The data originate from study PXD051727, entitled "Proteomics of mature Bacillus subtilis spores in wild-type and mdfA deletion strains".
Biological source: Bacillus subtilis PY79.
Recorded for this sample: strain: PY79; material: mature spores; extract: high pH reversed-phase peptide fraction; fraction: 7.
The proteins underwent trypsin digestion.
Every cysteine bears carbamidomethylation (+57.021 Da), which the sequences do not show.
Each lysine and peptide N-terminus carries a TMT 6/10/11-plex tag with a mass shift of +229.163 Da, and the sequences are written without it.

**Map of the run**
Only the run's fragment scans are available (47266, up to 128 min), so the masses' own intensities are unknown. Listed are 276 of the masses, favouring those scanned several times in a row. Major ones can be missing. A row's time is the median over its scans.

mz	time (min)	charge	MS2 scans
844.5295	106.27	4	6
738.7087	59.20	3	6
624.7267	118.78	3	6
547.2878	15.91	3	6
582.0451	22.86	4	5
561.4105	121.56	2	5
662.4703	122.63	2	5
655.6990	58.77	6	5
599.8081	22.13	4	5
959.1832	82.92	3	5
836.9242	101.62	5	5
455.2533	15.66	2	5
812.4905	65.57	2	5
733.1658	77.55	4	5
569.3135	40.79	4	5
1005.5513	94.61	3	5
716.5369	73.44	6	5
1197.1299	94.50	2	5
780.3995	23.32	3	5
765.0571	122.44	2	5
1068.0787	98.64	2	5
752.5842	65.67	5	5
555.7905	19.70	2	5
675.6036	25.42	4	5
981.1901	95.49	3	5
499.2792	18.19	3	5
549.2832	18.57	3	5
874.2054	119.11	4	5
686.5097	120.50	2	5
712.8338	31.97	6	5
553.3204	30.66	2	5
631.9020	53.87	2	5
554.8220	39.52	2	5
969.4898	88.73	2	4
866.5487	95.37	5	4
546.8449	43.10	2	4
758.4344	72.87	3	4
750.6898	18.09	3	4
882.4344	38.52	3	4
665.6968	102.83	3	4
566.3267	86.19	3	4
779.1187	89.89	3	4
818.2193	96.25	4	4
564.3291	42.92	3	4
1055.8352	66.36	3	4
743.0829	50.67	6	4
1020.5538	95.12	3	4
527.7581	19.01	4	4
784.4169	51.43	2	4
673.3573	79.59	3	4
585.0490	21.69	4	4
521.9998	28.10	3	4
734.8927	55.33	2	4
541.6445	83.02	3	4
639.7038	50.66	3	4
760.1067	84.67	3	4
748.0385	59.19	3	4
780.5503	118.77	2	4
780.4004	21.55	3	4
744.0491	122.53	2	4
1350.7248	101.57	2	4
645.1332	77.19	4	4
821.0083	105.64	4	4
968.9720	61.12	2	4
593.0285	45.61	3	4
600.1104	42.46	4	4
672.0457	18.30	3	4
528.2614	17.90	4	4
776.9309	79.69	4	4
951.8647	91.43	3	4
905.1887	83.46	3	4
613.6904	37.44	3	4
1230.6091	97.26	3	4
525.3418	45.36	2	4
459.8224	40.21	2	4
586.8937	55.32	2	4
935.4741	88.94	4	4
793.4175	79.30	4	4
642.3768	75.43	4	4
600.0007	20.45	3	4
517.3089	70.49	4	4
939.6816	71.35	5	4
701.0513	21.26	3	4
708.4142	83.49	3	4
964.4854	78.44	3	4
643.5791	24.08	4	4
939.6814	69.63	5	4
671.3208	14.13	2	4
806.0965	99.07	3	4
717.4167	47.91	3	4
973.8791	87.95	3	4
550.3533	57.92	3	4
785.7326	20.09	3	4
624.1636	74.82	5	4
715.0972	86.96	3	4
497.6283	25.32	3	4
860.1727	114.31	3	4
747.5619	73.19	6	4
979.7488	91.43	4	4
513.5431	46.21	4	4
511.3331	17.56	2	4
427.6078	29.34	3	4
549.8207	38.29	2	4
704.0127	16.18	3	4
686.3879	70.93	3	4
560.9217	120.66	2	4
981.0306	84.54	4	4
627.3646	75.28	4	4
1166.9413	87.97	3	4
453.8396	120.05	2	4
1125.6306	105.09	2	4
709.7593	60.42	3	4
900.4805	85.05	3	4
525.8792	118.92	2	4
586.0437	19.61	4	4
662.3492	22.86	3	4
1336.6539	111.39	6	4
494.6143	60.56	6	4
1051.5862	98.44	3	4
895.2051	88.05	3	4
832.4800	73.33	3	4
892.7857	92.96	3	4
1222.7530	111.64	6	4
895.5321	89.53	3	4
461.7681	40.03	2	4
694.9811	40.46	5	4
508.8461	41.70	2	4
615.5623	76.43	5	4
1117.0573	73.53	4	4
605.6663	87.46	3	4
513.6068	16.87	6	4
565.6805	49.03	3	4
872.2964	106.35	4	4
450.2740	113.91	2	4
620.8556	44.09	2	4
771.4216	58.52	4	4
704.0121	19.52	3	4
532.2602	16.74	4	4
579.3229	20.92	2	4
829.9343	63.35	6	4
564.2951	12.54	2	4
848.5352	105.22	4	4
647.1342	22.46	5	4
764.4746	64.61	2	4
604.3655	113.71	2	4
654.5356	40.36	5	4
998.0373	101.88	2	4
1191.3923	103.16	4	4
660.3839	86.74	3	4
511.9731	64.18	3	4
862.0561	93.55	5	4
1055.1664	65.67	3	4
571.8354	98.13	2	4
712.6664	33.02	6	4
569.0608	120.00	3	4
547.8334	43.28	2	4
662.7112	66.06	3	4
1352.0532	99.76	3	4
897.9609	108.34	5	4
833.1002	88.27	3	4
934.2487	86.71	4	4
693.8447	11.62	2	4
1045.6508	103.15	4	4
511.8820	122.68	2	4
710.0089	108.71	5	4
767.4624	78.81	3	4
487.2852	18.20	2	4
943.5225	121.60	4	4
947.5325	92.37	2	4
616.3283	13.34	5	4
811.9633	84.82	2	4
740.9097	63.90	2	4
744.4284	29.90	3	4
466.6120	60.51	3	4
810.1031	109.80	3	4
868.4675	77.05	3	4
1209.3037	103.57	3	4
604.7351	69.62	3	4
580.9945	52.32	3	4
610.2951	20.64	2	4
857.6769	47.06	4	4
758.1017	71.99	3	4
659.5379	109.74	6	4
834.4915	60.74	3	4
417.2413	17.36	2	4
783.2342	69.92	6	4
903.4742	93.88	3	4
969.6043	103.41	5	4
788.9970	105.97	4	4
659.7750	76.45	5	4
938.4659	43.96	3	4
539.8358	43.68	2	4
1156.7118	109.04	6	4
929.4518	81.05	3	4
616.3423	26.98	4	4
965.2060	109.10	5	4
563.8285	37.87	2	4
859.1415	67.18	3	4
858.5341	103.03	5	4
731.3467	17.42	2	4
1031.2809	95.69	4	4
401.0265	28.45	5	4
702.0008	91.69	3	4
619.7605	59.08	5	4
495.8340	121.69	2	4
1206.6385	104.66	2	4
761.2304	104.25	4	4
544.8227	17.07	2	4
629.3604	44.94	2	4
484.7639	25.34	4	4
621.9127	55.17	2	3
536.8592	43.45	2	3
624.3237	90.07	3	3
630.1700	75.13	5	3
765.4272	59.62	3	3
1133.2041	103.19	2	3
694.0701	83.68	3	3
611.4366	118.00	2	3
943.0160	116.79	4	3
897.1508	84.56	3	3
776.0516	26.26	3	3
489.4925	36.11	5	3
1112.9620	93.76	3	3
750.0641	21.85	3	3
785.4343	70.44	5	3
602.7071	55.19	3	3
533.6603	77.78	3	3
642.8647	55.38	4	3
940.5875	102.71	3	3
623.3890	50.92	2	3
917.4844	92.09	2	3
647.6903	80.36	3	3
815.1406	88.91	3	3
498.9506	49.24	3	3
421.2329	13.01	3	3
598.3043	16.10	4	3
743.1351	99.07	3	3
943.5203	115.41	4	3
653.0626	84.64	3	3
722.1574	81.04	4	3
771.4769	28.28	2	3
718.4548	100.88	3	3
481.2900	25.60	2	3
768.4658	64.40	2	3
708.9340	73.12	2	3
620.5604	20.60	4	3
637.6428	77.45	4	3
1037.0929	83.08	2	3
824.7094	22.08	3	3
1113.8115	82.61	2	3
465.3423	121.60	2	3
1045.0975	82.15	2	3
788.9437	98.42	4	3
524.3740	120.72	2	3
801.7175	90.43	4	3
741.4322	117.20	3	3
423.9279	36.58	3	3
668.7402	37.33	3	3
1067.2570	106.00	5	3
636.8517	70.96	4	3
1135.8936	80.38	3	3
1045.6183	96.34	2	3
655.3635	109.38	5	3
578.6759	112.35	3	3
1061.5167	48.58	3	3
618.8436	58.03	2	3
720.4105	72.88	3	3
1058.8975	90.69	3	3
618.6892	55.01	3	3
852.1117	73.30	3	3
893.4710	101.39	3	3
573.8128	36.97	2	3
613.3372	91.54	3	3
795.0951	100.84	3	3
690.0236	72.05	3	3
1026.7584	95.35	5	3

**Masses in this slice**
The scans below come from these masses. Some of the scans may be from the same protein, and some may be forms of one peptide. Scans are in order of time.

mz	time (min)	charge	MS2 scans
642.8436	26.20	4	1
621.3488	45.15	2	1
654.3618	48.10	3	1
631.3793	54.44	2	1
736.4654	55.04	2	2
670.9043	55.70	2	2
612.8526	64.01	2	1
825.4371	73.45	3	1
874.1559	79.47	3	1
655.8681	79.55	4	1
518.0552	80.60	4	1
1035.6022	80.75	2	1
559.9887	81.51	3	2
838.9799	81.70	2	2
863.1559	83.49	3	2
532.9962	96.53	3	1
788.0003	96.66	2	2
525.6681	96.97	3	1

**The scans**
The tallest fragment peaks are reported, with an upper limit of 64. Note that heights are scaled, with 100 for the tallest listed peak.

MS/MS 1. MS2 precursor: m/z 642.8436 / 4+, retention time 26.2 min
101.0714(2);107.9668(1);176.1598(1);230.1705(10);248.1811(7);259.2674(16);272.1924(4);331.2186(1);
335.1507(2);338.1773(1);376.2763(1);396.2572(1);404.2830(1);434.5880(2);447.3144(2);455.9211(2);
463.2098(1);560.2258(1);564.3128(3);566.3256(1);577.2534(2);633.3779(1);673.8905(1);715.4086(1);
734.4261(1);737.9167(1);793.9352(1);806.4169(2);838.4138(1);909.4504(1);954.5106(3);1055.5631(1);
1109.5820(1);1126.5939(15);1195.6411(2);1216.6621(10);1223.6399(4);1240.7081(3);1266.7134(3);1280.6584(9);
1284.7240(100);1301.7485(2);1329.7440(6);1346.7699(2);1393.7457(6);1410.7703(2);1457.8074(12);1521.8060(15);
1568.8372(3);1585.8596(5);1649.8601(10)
Fragment annotation: -
Top hit: unassigned
Some peaks fit a peptide that may have been co-isolated: TGYTGEAK (2+, m/z 642.86): y1+ 376.28, y2+ 447.31, y4+ 633.38, y5+ 734.43, b6+ 838.41, b7+ 909.45, y7+ 954.51

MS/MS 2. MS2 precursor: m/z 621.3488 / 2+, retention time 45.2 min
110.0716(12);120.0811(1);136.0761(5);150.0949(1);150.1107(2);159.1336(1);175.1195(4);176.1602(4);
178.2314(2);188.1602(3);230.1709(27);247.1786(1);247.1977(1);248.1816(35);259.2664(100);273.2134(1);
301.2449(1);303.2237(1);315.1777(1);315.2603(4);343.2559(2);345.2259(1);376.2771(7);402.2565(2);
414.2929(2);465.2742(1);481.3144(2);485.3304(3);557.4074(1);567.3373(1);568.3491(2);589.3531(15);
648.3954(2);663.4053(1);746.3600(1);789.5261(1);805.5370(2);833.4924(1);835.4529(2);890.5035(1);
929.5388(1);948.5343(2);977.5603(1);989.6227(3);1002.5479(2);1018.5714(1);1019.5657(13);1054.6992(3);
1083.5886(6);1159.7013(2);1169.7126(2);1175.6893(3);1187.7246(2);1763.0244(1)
Fragment annotation:
136.08 immonium Y
175.12 y1+
230.17 whole tag
315.26 a1+
343.26 b1+
345.23 y3+
414.29 b2+
485.33 b3+
648.40 b4+
Top hit: LAAYM(ox)TGIR with an M+1 precursor
Match confidence: moderate
Could also be: n/a

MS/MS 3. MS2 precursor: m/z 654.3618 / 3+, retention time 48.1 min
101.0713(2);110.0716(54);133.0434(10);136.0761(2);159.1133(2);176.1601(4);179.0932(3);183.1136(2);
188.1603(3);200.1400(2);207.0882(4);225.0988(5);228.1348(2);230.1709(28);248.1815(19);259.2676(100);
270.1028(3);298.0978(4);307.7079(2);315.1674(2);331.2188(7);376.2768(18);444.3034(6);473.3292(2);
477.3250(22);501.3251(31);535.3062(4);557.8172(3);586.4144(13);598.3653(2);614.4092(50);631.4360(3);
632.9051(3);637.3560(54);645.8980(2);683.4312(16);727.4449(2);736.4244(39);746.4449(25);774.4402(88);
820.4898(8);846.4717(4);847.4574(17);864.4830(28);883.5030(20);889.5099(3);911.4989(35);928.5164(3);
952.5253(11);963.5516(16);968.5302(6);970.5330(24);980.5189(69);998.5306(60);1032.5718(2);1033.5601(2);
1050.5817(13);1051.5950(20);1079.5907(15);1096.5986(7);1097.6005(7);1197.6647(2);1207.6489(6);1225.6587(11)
Fragment annotation:
101.07 immonium Q
110.07 immonium H
133.04 immonium C(cam)
200.14 internal VQ-CO
207.09 internal HS-H2O
225.10 internal HS
228.13 internal VQ
230.17 whole tag
270.10 internal CH-CO
298.10 internal CH
315.17 internal SVQ
331.22 b1+
376.28 y1+
444.30 b2+
473.33 a3+
477.33 y2+
501.33 b3+
586.41 a4+
614.41 b4+
637.36 y3+
736.42 y4+
746.44 a5+
774.44 b5+
846.47 y5-H2O+
847.46 y5-NH3+
864.48 y5+
883.50 a6+
911.50 b6+
963.55 y6+
970.53 a7+
980.52 b7-H2O+
998.53 b7+
1032.57 y7-H2O+
1033.56 y7-NH3+
1050.58 y7+
1079.59 b8-H2O+
1097.60 b8+
1197.66 a9+
1207.65 b9-H2O+
1225.66 b9+
Top hit: TIGLCHSVQVCTK
Match confidence: very high
Could also be: n/a

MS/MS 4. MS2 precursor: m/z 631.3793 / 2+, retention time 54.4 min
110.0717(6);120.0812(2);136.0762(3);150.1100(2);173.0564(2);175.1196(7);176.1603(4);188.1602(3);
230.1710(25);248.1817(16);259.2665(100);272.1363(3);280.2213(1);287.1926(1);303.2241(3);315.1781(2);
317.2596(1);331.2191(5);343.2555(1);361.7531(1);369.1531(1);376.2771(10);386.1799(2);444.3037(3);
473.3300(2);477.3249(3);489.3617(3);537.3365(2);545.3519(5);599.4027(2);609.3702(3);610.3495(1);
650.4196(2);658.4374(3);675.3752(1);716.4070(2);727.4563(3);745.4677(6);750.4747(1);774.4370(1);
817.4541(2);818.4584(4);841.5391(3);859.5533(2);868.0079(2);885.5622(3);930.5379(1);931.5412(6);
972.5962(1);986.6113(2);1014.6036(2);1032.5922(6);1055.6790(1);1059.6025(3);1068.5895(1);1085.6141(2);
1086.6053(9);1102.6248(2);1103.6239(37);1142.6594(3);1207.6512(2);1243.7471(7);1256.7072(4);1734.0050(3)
Fragment annotation:
175.12 y1+
230.17 whole tag
272.14 y2-NH3+
303.22 a1+
331.22 b1+
386.18 y3-NH3+
444.30 b2+
545.35 b3+
658.44 b4+
716.41 y6+
727.46 b5-H2O+
745.47 b5+
817.45 y7+
818.46 y7+ isotope
930.54 y8+
931.54 y8+ isotope
972.60 b7+
Top hit: TLTLSLNNR with an M+1 precursor
Match confidence: high
Could also be: n/a

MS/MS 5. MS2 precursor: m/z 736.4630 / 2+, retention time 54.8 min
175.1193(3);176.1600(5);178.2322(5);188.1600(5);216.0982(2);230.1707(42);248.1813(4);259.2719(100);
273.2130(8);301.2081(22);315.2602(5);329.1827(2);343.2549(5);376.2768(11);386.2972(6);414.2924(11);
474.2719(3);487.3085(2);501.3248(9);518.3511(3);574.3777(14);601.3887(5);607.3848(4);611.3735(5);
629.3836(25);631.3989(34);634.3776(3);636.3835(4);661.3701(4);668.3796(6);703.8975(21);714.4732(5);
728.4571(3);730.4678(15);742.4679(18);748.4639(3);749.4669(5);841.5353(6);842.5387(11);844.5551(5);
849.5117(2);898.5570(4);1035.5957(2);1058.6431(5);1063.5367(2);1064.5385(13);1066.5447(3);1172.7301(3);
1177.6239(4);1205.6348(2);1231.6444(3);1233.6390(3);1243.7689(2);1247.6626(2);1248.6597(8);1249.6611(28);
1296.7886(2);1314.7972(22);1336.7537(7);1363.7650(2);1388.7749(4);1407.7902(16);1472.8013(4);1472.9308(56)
Fragment annotation:
230.17 whole tag
273.21 a1+
301.21 b1+
329.18 internal ISQ
376.28 y1+
386.30 a2+
414.29 b2+
501.32 b3+
574.38 y3+
601.39 a4+
611.37 b4-H2O+
629.38 b4+
631.40 y4+
714.47 a5+
730.47 y5+
742.47 b5+
841.54 b6+
898.56 b7+
1058.64 y8+
Top hit: AISQIVGPTK
Match confidence: very high
Could also be: n/a

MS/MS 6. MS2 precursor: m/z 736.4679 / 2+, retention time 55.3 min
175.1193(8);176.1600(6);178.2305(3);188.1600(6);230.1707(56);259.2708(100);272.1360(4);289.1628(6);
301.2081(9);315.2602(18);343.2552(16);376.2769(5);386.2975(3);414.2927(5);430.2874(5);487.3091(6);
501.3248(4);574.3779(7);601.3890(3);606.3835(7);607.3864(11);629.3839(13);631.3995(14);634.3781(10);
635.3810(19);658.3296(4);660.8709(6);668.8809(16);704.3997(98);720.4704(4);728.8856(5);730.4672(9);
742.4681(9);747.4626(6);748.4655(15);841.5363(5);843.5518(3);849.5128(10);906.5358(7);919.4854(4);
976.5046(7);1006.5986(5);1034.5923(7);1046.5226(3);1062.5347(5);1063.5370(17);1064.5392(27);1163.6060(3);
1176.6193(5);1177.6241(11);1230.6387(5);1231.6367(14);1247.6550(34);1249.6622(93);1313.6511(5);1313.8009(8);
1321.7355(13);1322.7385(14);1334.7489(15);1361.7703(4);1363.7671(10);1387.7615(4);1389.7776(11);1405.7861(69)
The same precursor as scan 5. Recurring here: that scan's b3+, b4+, b5+, b6+, y1+, y3+, y4+ and y5+.
Fragment annotation:
230.17 whole tag
301.21 b1+
376.28 y1+
386.30 a2+
414.29 b2+
501.32 b3+
574.38 y3+
601.39 a4+
629.38 b4+
631.40 y4+
730.47 y5+
742.47 b5+
841.54 b6+
843.55 y6+
Top hit: AISQIVGPTK
Match confidence: high
Could also be: n/a

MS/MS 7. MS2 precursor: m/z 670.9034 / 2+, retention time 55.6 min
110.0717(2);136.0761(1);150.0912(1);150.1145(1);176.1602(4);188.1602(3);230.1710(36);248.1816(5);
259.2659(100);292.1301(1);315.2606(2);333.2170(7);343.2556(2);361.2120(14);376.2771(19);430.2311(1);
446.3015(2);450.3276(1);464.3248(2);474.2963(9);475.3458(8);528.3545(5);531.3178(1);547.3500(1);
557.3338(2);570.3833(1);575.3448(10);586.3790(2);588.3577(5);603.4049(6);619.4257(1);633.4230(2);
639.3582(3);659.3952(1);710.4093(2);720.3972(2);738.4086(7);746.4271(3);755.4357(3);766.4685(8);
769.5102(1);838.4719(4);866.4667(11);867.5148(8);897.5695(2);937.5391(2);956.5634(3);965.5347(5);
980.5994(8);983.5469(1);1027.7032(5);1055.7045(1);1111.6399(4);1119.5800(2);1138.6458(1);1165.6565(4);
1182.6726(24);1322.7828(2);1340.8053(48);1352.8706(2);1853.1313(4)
Fragment annotation:
136.08 immonium Y
230.17 whole tag
333.22 a1+
361.21 b1+
376.28 y1+
446.30 a2+
474.30 b2+
475.35 y2+
547.35 a3+
557.33 b3-H2O+
575.34 b3+
586.38 y3-NH3+
603.40 y3+
710.41 a4+
720.40 b4-H2O+
738.41 b4+
766.47 y4+
838.47 a5+
866.47 b5+
867.51 y5+
937.54 a6+
965.53 b6+
980.60 y6+
1340.81 prec+
Top hit: MLTYQVK
Match confidence: very high
Could also be: n/a

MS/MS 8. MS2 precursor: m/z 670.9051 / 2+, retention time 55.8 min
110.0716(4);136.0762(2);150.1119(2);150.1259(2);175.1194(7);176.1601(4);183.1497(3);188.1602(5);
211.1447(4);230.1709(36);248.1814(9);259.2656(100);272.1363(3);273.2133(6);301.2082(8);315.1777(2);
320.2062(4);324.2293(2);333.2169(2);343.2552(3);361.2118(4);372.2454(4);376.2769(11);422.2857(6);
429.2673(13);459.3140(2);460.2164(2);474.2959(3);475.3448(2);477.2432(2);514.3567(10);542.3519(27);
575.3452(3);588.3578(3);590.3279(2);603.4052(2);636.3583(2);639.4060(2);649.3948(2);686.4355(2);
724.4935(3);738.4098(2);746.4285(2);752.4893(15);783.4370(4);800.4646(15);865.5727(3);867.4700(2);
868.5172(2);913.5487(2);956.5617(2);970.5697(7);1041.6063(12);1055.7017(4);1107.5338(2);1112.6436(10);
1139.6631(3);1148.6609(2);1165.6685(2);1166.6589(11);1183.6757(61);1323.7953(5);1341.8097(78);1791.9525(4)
The same precursor as scan 7 and at about the same time. Recurring here: that scan's b1+, b2+, b3+, b4+, y1+, y2+ and y3+.
Fragment annotation:
136.08 immonium Y
230.17 whole tag
333.22 a1+
361.21 b1+
376.28 y1+
474.30 b2+
475.34 y2+
575.35 b3+
603.41 y3+
738.41 b4+
Top hit: MLTYQVK
Match confidence: high
Could also be: n/a

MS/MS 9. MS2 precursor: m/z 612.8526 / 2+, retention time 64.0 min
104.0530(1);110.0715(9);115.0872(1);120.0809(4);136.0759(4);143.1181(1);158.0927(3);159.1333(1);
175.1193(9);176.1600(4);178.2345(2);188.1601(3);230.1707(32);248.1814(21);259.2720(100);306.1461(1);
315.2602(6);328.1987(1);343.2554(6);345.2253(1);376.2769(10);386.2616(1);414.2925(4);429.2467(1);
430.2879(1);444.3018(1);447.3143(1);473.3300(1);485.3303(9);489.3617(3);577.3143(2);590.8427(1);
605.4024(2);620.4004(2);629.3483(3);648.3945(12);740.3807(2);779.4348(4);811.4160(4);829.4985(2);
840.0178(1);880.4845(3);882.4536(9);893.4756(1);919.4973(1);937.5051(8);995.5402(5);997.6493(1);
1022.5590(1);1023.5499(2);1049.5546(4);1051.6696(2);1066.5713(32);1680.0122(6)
Fragment annotation:
104.05 immonium M
136.08 immonium Y
158.09 y1-NH3+
175.12 y1+
230.17 whole tag
306.15 internal AAY
315.26 a1+
328.20 y3-NH3+
343.26 b1+
345.23 y3+
414.29 b2+
429.25 y4-NH3+
485.33 b3+
577.31 y5+
620.40 a4+
648.39 b4+
740.38 y6+
779.43 b5+
811.42 y7+
880.48 b6+
882.45 y8+
919.50 b7-H2O+
937.51 b7+
Top hit: LAAYMTGIR
Match confidence: very high
Could also be: n/a

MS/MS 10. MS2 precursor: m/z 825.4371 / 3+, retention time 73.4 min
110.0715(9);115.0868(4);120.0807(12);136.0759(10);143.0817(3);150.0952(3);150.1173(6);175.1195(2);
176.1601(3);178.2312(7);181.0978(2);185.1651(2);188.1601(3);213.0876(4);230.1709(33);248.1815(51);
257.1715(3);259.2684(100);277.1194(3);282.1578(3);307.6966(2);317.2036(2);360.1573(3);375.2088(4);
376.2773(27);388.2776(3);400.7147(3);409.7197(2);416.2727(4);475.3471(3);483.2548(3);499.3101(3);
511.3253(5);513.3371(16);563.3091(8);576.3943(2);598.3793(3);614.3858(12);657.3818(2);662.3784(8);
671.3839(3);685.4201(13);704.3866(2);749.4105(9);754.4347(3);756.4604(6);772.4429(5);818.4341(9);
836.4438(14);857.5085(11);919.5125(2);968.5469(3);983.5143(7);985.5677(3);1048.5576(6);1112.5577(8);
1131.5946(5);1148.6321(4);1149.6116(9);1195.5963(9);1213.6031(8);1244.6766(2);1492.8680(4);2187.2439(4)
Fragment annotation:
110.07 immonium H
115.09 internal AA-CO
120.08 immonium F
136.08 immonium Y
143.08 internal AA
230.17 whole tag
257.17 y2++
277.12 internal FE
307.70 y3++
317.20 b1+
376.28 y1+
388.28 a2+
416.27 b2+
499.31 b3-CH4SO+
513.34 y2+
563.31 b3+
598.38 b4-CH4SO+
614.39 y3+
662.38 b4+
685.42 y4+
749.41 b5+
756.46 y5+
772.44 b6-CH4SO+
818.43 b6-H2O+
836.44 b6+
857.51 y6+
919.51 b7-CH4SO+
968.55 y7-NH3+
983.51 b7+
985.57 y7+
1048.56 b8-CH4SO+
1112.56 b8+
1148.63 y8+
1149.61 b9-CH4SO+
1195.60 b9-H2O+
1213.60 b9+
Top hit: SVM(ox)VSSFETIYQTAATHK
Match confidence: very high
Could also be: n/a

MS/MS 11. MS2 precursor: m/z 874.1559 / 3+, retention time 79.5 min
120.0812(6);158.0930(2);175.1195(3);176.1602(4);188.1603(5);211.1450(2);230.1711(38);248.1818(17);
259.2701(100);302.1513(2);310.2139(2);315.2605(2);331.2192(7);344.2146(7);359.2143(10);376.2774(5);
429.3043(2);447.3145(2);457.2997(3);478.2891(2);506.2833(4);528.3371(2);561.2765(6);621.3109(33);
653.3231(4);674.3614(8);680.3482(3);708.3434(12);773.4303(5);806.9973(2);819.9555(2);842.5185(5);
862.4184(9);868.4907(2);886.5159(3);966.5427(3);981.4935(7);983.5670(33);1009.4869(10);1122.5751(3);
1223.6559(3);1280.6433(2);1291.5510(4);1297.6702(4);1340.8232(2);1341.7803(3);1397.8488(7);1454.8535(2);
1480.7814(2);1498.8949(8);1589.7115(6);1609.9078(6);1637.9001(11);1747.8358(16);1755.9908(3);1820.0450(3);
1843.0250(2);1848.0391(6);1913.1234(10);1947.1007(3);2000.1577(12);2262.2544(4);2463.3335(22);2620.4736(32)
Fragment annotation:
120.08 immonium F
158.09 y1-NH3+
175.12 y1+
211.15 internal PL
230.17 whole tag
302.15 internal PGF
310.21 internal PLV
331.22 a1+
359.21 b1+
478.29 a2+
506.28 b2+
561.28 y6+
621.31 b3+
674.36 y7+
680.35 a4+
708.34 b4+
773.43 y8+
862.42 b6+
868.49 prec-NH3+++
886.52 y9+
966.54 y10-NH3+
981.49 a7+
983.57 y10+
1009.49 b7+
1122.58 b8+
1280.64 b10+
1340.82 y11+
1397.85 y12+
1498.89 y13+
1609.91 a11+
1637.90 b11+
1820.05 a13+
1848.04 b13+
1913.12 y17+
1947.10 b14+
2000.16 y18+
2262.25 y20+
2620.47 prec+
Top hit: EFDSPGFITGKPLVLGGSQGR
Match confidence: very high
Could also be: n/a

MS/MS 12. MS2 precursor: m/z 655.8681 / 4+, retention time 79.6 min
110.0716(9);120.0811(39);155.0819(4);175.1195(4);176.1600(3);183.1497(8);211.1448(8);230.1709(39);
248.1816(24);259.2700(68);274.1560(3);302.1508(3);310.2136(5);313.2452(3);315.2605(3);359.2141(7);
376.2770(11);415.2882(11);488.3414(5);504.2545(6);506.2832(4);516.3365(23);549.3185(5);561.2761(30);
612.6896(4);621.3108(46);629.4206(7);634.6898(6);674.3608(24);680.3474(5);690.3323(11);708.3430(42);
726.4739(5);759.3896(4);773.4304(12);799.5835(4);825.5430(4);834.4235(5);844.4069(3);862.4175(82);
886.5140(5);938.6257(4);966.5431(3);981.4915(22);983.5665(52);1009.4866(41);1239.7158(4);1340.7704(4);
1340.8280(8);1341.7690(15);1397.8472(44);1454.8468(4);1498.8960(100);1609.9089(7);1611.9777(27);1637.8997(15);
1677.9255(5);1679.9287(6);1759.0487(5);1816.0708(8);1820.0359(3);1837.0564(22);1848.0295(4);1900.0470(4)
Same neutral mass as scan 11, in a different charge state and at about the same time. Shared peaks include scan 11's y6+, y7+, y8+, y9+, y10+, y11+, y12+ and y13+.
Fragment annotation:
120.08 immonium F
155.08 internal PG
175.12 y1+
183.15 internal PL-CO
211.14 internal PL
230.17 whole tag
302.15 internal PGF
310.21 internal PLV
359.21 b1+
415.29 internal GK
504.25 y5+
506.28 b2+
516.34 internal TGK
561.28 y6+
621.31 b3+
629.42 internal ITGK
674.36 y7+
680.35 a4+
690.33 b4-H2O+
708.34 b4+
773.43 y8+
834.42 a6+
844.41 b6-H2O+
862.42 b6+
886.51 y9+
966.54 y10-NH3+
981.49 a7+
983.57 y10+
1009.49 b7+
1340.83 y11+
1397.85 y12+
1498.90 y13+
1609.91 a11+
1611.98 y14+
1637.90 b11+
1759.05 y15+
1816.07 y16+
1820.04 a13+
1848.03 b13+
Top hit: EFDSPGFITGKPLVLGGSQGR
Match confidence: very high
Could also be: n/a

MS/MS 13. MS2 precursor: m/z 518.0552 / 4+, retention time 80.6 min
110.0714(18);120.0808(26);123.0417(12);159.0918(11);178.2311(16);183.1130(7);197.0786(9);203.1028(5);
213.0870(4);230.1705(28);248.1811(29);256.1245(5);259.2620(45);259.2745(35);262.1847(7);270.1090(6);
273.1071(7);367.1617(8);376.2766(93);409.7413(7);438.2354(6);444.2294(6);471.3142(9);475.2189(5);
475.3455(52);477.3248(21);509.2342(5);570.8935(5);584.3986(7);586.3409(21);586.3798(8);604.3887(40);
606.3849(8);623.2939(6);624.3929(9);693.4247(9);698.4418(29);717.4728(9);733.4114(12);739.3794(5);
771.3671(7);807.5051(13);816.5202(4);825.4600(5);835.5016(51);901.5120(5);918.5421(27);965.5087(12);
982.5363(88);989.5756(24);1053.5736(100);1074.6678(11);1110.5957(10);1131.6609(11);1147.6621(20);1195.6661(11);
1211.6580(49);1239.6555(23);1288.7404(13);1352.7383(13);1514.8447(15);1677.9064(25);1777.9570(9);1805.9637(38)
Fragment annotation:
110.07 immonium H
159.09 immonium W
230.17 whole tag
376.28 y1+
409.74 b6-NH3++
471.31 b3+
475.35 y2+
584.40 b4+
586.38 y3-H2O+
604.39 y3+
698.44 b5+
717.47 y4+
733.41 b11++
807.51 a6+
835.50 b6+
918.54 b7-CH4SO+
965.51 b7-NH3+
982.54 b7+
989.58 b8-CH4SO+
1053.57 b8+
1211.66 a9+
1239.66 b9+
1288.74 b10-CH4SO+
1352.74 b10+
Top hit: IAGINHM(ox)AWLLEVK
Match confidence: very high
Could also be: n/a

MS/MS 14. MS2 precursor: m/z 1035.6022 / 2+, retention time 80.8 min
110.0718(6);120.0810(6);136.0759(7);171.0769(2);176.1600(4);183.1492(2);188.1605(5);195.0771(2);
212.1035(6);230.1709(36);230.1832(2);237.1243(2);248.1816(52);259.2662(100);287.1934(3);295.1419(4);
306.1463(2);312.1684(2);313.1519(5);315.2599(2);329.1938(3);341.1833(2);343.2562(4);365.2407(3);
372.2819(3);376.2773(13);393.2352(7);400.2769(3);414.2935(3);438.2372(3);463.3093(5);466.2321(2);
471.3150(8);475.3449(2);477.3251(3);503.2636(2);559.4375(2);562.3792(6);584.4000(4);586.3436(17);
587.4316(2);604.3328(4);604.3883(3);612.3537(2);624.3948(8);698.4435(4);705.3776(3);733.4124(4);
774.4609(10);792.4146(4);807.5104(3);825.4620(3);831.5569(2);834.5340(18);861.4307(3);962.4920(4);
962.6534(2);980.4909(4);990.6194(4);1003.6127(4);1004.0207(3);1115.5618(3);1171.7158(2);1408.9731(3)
Fragment annotation:
110.07 immonium H
230.17 whole tag
315.26 a1+
343.26 b1+
376.28 y1+
414.29 b2+
471.32 b3+
475.34 y2+
584.40 b4+
604.39 y3+
698.44 b5+
733.41 b11++
Top hit: IAGINHM(ox)AWLLEVK with an M+1 precursor
Match confidence: moderate
Could also be: n/a

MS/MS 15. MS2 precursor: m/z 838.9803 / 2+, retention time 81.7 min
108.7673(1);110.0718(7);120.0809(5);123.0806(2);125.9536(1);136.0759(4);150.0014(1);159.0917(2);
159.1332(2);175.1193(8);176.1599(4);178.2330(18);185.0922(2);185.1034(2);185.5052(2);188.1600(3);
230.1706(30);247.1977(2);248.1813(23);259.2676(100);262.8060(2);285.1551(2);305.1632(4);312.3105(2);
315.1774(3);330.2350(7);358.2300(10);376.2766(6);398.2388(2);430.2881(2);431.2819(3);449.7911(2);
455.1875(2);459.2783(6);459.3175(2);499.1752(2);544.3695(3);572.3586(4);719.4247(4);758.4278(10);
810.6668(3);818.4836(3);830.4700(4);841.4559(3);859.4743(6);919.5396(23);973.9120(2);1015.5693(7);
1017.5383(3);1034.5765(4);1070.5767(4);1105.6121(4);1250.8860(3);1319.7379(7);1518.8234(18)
Fragment annotation:
120.08 immonium F
175.12 y1+
230.17 whole tag
285.16 internal GIGG
305.16 y2-NH3+
330.24 a1+
358.23 b1+
431.28 a2+
459.28 b2+
544.37 a3+
572.36 b3+
719.42 y7+
758.43 b5+
818.48 y8+
830.47 prec-NH3++
841.46 b6-H2O+
859.47 b6+
919.54 y9+
1015.57 b8+
1017.54 y10-NH3+
1034.58 y10+
1105.61 y11+
1319.74 y13+
Top hit: QTIADTVGIGGIFR
Match confidence: very high
Could also be: n/a

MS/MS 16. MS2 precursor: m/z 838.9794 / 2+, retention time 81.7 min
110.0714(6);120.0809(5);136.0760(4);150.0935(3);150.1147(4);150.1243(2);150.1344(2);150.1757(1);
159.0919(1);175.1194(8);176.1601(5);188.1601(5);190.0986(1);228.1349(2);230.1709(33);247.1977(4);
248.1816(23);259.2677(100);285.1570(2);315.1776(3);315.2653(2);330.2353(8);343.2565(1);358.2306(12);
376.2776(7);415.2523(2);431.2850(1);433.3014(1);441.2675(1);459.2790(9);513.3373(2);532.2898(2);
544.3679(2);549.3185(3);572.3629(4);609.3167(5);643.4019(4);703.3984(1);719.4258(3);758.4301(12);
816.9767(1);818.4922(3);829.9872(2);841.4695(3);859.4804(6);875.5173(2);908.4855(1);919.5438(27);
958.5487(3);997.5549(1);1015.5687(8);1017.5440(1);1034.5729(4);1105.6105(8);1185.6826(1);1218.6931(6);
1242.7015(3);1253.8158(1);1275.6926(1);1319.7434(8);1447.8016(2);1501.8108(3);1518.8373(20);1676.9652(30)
The same precursor as scan 15 and at about the same time. Recurring here: scan 15's b8+, y1+, y7+, y8+, y9+, y10+, y11+ and y13+.
Fragment annotation:
120.08 immonium F
175.12 y1+
228.13 internal GIG
230.17 whole tag
285.16 internal GIGG
330.24 a1+
358.23 b1+
431.29 a2+
441.27 b2-H2O+
459.28 b2+
532.29 y5-NH3+
544.37 a3+
549.32 y5+
572.36 b3+
643.40 b4+
719.43 y7+
758.43 b5+
818.49 y8+
829.99 prec-H2O++
841.47 b6-H2O+
859.48 b6+
919.54 y9+
958.55 b7+
997.55 b8-H2O+
1015.57 b8+
1017.54 y10-NH3+
1034.57 y10+
1105.61 y11+
1185.68 b10+
1218.69 y12+
1242.70 b11+
1319.74 y13+
1676.97 prec+
Top hit: QTIADTVGIGGIFR
Match confidence: very high
Could also be: n/a

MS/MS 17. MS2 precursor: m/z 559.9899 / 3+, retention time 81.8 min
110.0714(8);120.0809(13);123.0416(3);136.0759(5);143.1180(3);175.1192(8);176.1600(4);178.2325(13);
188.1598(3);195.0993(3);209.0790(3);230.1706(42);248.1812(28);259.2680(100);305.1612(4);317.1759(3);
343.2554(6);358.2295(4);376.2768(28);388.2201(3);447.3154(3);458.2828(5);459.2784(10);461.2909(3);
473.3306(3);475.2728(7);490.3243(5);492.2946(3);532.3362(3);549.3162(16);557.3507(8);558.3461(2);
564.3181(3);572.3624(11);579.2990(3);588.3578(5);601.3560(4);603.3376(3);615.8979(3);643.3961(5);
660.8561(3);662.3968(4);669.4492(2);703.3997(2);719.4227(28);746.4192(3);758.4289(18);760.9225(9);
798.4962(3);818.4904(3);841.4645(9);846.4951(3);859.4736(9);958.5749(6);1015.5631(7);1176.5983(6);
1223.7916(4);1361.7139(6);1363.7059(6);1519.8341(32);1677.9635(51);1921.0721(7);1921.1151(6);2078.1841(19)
Fragment annotation:
120.08 immonium F
175.12 y1+
230.17 whole tag
305.16 y2-NH3+
358.23 b1+
459.28 b2+
475.27 y4-NH3+
492.29 y4+
549.32 y5+
572.36 b3+
643.40 b4+
662.40 y6+
719.42 y7+
758.43 b5+
818.49 y8+
841.46 b6-H2O+
859.47 b6+
1015.56 b8+
Top hit: QTIADTVGIGGIFR with an M+1 precursor
Match confidence: very high
Could also be: n/a

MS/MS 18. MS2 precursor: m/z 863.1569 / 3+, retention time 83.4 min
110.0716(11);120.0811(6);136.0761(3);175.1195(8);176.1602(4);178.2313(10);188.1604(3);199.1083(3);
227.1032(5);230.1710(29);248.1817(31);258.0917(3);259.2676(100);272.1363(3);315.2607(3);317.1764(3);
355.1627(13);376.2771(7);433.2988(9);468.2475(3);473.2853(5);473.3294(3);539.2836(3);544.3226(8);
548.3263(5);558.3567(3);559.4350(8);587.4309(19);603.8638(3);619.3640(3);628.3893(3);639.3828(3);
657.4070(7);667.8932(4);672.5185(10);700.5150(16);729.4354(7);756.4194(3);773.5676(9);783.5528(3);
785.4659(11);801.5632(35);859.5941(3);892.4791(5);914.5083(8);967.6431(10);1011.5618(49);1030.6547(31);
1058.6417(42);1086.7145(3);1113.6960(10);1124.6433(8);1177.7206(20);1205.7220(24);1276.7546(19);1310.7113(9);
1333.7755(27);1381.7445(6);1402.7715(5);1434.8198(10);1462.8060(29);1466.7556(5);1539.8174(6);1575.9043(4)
Fragment annotation:
120.08 immonium F
175.12 y1+
199.11 internal TP
227.10 internal PE
230.17 whole tag
258.09 internal PC
272.14 y2-NH3+
355.16 internal PEQ
468.25 internal LPEQ
473.29 y4+
539.28 internal PEQLA
544.32 y5+
559.44 a1+
587.43 b1+
657.41 y6+
672.52 a2+
700.52 b2+
773.57 a3+
783.55 b3-H2O+
785.47 y7+
801.56 b3+
914.51 y8+
1011.56 y9+
1030.65 a5+
1058.64 b5+
1124.64 y10+
1177.72 a6+
1205.72 b6+
1276.75 b7+
1310.71 y12+
1333.78 b8+
1381.74 y13+
1434.82 a9+
1462.81 b9+
1575.90 b10+
Top hit: KITPCFAGELPEQLAALNR with an M+1 precursor
Match confidence: very high
Could also be: n/a

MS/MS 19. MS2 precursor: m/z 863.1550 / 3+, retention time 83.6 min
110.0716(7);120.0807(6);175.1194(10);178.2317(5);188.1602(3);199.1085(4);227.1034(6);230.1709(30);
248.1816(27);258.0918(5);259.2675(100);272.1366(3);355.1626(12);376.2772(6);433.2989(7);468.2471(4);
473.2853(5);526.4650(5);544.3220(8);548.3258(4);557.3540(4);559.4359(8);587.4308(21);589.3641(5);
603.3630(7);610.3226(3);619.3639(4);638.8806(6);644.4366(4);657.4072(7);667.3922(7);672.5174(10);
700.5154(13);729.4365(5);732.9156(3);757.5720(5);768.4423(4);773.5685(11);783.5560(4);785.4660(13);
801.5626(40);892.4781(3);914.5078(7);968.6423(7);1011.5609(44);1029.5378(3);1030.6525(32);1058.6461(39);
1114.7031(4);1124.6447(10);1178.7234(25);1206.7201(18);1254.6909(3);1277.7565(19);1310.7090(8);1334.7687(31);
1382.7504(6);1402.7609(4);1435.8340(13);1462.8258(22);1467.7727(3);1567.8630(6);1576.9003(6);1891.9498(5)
Fragment annotation:
120.08 immonium F
175.12 y1+
199.11 internal TP
227.10 internal PE
230.17 whole tag
258.09 internal PC
272.14 y2-NH3+
355.16 internal PEQ
468.25 internal LPEQ
473.29 y4+
544.32 y5+
559.44 a1+
587.43 b1+
603.36 b6++
610.32 internal PEQLAA
638.88 b7++
657.41 y6+
667.39 b8++
672.52 a2+
700.52 b2+
768.44 y7-NH3+
773.57 a3+
783.56 b3-H2O+
785.47 y7+
801.56 b3+
914.51 y8+
1011.56 y9+
1030.65 a5+
1058.65 b5+
1124.64 y10+
1310.71 y12+
1462.83 b9+
Top hit: KITPCFAGELPEQLAALNR with an M+1 precursor
Match confidence: very high
Could also be: n/a

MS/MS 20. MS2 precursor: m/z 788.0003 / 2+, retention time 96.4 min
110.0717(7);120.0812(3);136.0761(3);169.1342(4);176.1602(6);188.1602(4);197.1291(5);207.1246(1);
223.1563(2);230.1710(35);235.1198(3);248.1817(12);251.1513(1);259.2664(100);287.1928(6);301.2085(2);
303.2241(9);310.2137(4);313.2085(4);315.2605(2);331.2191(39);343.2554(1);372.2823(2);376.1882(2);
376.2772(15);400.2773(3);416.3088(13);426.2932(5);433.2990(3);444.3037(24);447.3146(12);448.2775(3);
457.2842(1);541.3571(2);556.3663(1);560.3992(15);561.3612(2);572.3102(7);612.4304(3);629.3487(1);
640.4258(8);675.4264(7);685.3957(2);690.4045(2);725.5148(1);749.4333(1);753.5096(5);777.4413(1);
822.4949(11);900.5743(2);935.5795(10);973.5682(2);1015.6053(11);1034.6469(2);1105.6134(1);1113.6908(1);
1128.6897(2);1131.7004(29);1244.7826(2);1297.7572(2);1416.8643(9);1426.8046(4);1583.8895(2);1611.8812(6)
Fragment annotation:
120.08 immonium F
169.13 internal PV-CO
197.13 internal PV
230.17 whole tag
303.22 a1+
310.21 internal IPV
331.22 b1+
376.19 internal LFD
376.28 y1+
416.31 a2+
426.29 b2-H2O+
444.30 b2+
447.31 y2+
457.28 internal PVLF
541.36 b3+
560.40 y3+
572.31 internal PVLFD
612.43 a4+
640.43 b4+
675.43 y4+
685.40 internal PVLFDI
725.51 a5+
753.51 b5+
822.49 y5+
900.57 b6+
935.58 y6+
1015.61 b7+
1034.65 y7+
1113.69 y8-H2O+
1128.69 b8+
1131.70 y8+
1244.78 y9+
Top hit: TIPVLFDIAK
Match confidence: very high
Could also be: n/a

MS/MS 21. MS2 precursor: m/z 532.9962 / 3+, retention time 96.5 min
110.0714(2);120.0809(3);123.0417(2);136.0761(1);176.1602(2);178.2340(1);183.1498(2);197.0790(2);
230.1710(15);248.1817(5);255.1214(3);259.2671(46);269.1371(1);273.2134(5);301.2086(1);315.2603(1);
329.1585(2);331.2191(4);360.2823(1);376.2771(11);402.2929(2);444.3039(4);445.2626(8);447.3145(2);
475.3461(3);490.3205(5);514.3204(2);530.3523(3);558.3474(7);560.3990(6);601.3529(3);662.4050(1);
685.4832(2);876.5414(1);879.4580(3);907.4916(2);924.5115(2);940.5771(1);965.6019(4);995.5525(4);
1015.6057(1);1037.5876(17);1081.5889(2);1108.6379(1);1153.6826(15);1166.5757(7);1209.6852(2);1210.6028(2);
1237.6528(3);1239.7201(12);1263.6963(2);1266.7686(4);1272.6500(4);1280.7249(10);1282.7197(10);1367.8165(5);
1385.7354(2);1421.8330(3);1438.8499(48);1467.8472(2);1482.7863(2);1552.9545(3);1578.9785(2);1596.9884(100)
Compared with scan 20, this peptide measures about 21.98 Da heavier. The peaks in common include scan 20's b1+, b2+, y1+, y2+ and y3+. Moved by the same mass: that scan's b7+ to 1037.59, y8+ to 1153.68, y9+ to 1266.77.
Fragment annotation:
120.08 immonium F
230.17 whole tag
331.22 b1+
376.28 y1+
444.30 b2+
447.31 y2+
560.40 y3+
1037.59 b7+
1153.68 y8+
1266.77 y9+
1596.99 prec+
Top hit: TIPVLFDIAK plus a sodium ion in place of a proton (+21.982 Da), site not determined
Match confidence: high
Could also be: n/a

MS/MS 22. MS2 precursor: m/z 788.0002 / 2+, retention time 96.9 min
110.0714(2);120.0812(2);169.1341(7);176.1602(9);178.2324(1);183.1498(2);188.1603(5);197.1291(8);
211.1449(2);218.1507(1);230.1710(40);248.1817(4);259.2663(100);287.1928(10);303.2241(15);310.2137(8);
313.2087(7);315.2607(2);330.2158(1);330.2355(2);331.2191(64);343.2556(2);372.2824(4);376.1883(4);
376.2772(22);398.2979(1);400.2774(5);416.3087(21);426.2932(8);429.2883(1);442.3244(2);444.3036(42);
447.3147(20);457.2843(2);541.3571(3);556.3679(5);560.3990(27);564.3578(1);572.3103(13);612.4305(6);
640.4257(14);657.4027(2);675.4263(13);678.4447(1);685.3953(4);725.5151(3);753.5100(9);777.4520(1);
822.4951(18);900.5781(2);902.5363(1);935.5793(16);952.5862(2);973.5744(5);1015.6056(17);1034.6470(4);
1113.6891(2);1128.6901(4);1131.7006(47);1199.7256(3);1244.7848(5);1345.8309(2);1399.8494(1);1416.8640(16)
Same precursor as scan 20. Shared peaks include scan 20's y2+, y3+, y4+, y5+, y6+, y7+, y8+ and y9+.
Fragment annotation:
120.08 immonium F
169.13 internal PV-CO
183.15 internal IP-CO
197.13 internal PV
211.14 internal IP
230.17 whole tag
303.22 a1+
310.21 internal IPV
331.22 b1+
376.19 internal LFD
376.28 y1+
416.31 a2+
426.29 b2-H2O+
444.30 b2+
447.31 y2+
457.28 internal PVLF
541.36 b3+
560.40 y3+
572.31 internal PVLFD
612.43 a4+
640.43 b4+
675.43 y4+
685.40 internal PVLFDI
725.52 a5+
753.51 b5+
822.50 y5+
900.58 b6+
935.58 y6+
1015.61 b7+
1034.65 y7+
1113.69 y8-H2O+
1128.69 b8+
1131.70 y8+
1199.73 b9+
1244.78 y9+
Top hit: TIPVLFDIAK
Match confidence: very high
Could also be: n/a

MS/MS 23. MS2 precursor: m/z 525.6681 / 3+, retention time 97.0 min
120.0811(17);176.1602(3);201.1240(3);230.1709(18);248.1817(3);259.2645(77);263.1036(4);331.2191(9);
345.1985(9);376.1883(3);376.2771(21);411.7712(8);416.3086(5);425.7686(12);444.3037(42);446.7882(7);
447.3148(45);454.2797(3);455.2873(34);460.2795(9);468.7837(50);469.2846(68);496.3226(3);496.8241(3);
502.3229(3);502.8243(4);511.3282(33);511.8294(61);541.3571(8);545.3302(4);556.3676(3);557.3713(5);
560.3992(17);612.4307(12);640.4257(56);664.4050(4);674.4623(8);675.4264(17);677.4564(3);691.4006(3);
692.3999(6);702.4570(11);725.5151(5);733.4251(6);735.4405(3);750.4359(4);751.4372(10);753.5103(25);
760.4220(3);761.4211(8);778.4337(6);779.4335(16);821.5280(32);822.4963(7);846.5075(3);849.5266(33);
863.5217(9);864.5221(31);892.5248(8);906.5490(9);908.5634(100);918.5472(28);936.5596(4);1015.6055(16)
The same neutral mass as scan 22, at another charge and at about the same time. Shared peaks include that scan's b4+, b5+, b7+, y1+, y2+, y3+, y4+ and y5+.
Fragment annotation:
120.08 immonium F
230.17 whole tag
331.22 b1+
376.19 internal LFD
376.28 y1+
416.31 a2+
444.30 b2+
447.31 y2+
541.36 b3+
560.40 y3+
612.43 a4+
640.43 b4+
675.43 y4+
725.52 a5+
753.51 b5+
822.50 y5+
918.55 y6-NH3+
1015.61 b7+
Top hit: TIPVLFDIAK
Match confidence: very high
Could also be: n/a

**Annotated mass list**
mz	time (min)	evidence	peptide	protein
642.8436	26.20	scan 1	unassigned	-
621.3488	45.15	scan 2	LAAYM(ox)TGIR with an M+1 precursor (uncertain)	rocG, if the peptide is right
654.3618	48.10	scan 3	TIGLCHSVQVCTK	melA
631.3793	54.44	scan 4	TLTLSLNNR with an M+1 precursor	ykuD
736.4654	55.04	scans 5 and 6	AISQIVGPTK	rocG (or a close relative)
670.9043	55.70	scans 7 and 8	MLTYQVK	ykuD
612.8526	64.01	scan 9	LAAYMTGIR	rocG
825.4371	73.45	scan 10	SVM(ox)VSSFETIYQTAATHK	rocG
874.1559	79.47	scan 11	EFDSPGFITGKPLVLGGSQGR	rocG
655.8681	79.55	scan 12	EFDSPGFITGKPLVLGGSQGR	rocG
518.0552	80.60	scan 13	IAGINHM(ox)AWLLEVK	melA
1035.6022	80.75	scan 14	IAGINHM(ox)AWLLEVK with an M+1 precursor (uncertain)	melA, if the peptide is right
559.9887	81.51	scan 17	QTIADTVGIGGIFR with an M+1 precursor	melA
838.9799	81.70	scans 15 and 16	QTIADTVGIGGIFR	melA
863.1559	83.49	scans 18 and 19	KITPCFAGELPEQLAALNR with an M+1 precursor	melA
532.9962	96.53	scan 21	TIPVLFDIAK, carrying a sodium ion in place of a proton (+21.982 Da) at an undetermined site	melA
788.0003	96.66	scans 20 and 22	TIPVLFDIAK	melA
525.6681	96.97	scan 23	TIPVLFDIAK	melA

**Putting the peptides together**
- Scans 3, 13, 15, 16, 17, 18, 19, 20, 21, 22 and 23: 5 peptides of Alpha-galactosidase (melA, O34645). These scans cover residues 106-119, 123-132, 165-177, 194-207 and 355-373 of its 432 residues. Scan 14 may belong here too.
- Scans 4, 7 and 8: 2 peptides of Putative L,D-transpeptidase YkuD (ykuD, O34816). These scans cover residues 1-7 and 66-74 of its 164 residues.
- Scans 5, 6, 9, 10, 11 and 12: 4 peptides of Catabolic NAD-specific glutamate dehydrogenase RocG (rocG, P39633). These scans cover residues 141-150, 176-196, 382-399 and 404-412 of its 424 residues. 1 of the peptides could also come from a close relative. Scan 2 may belong here too.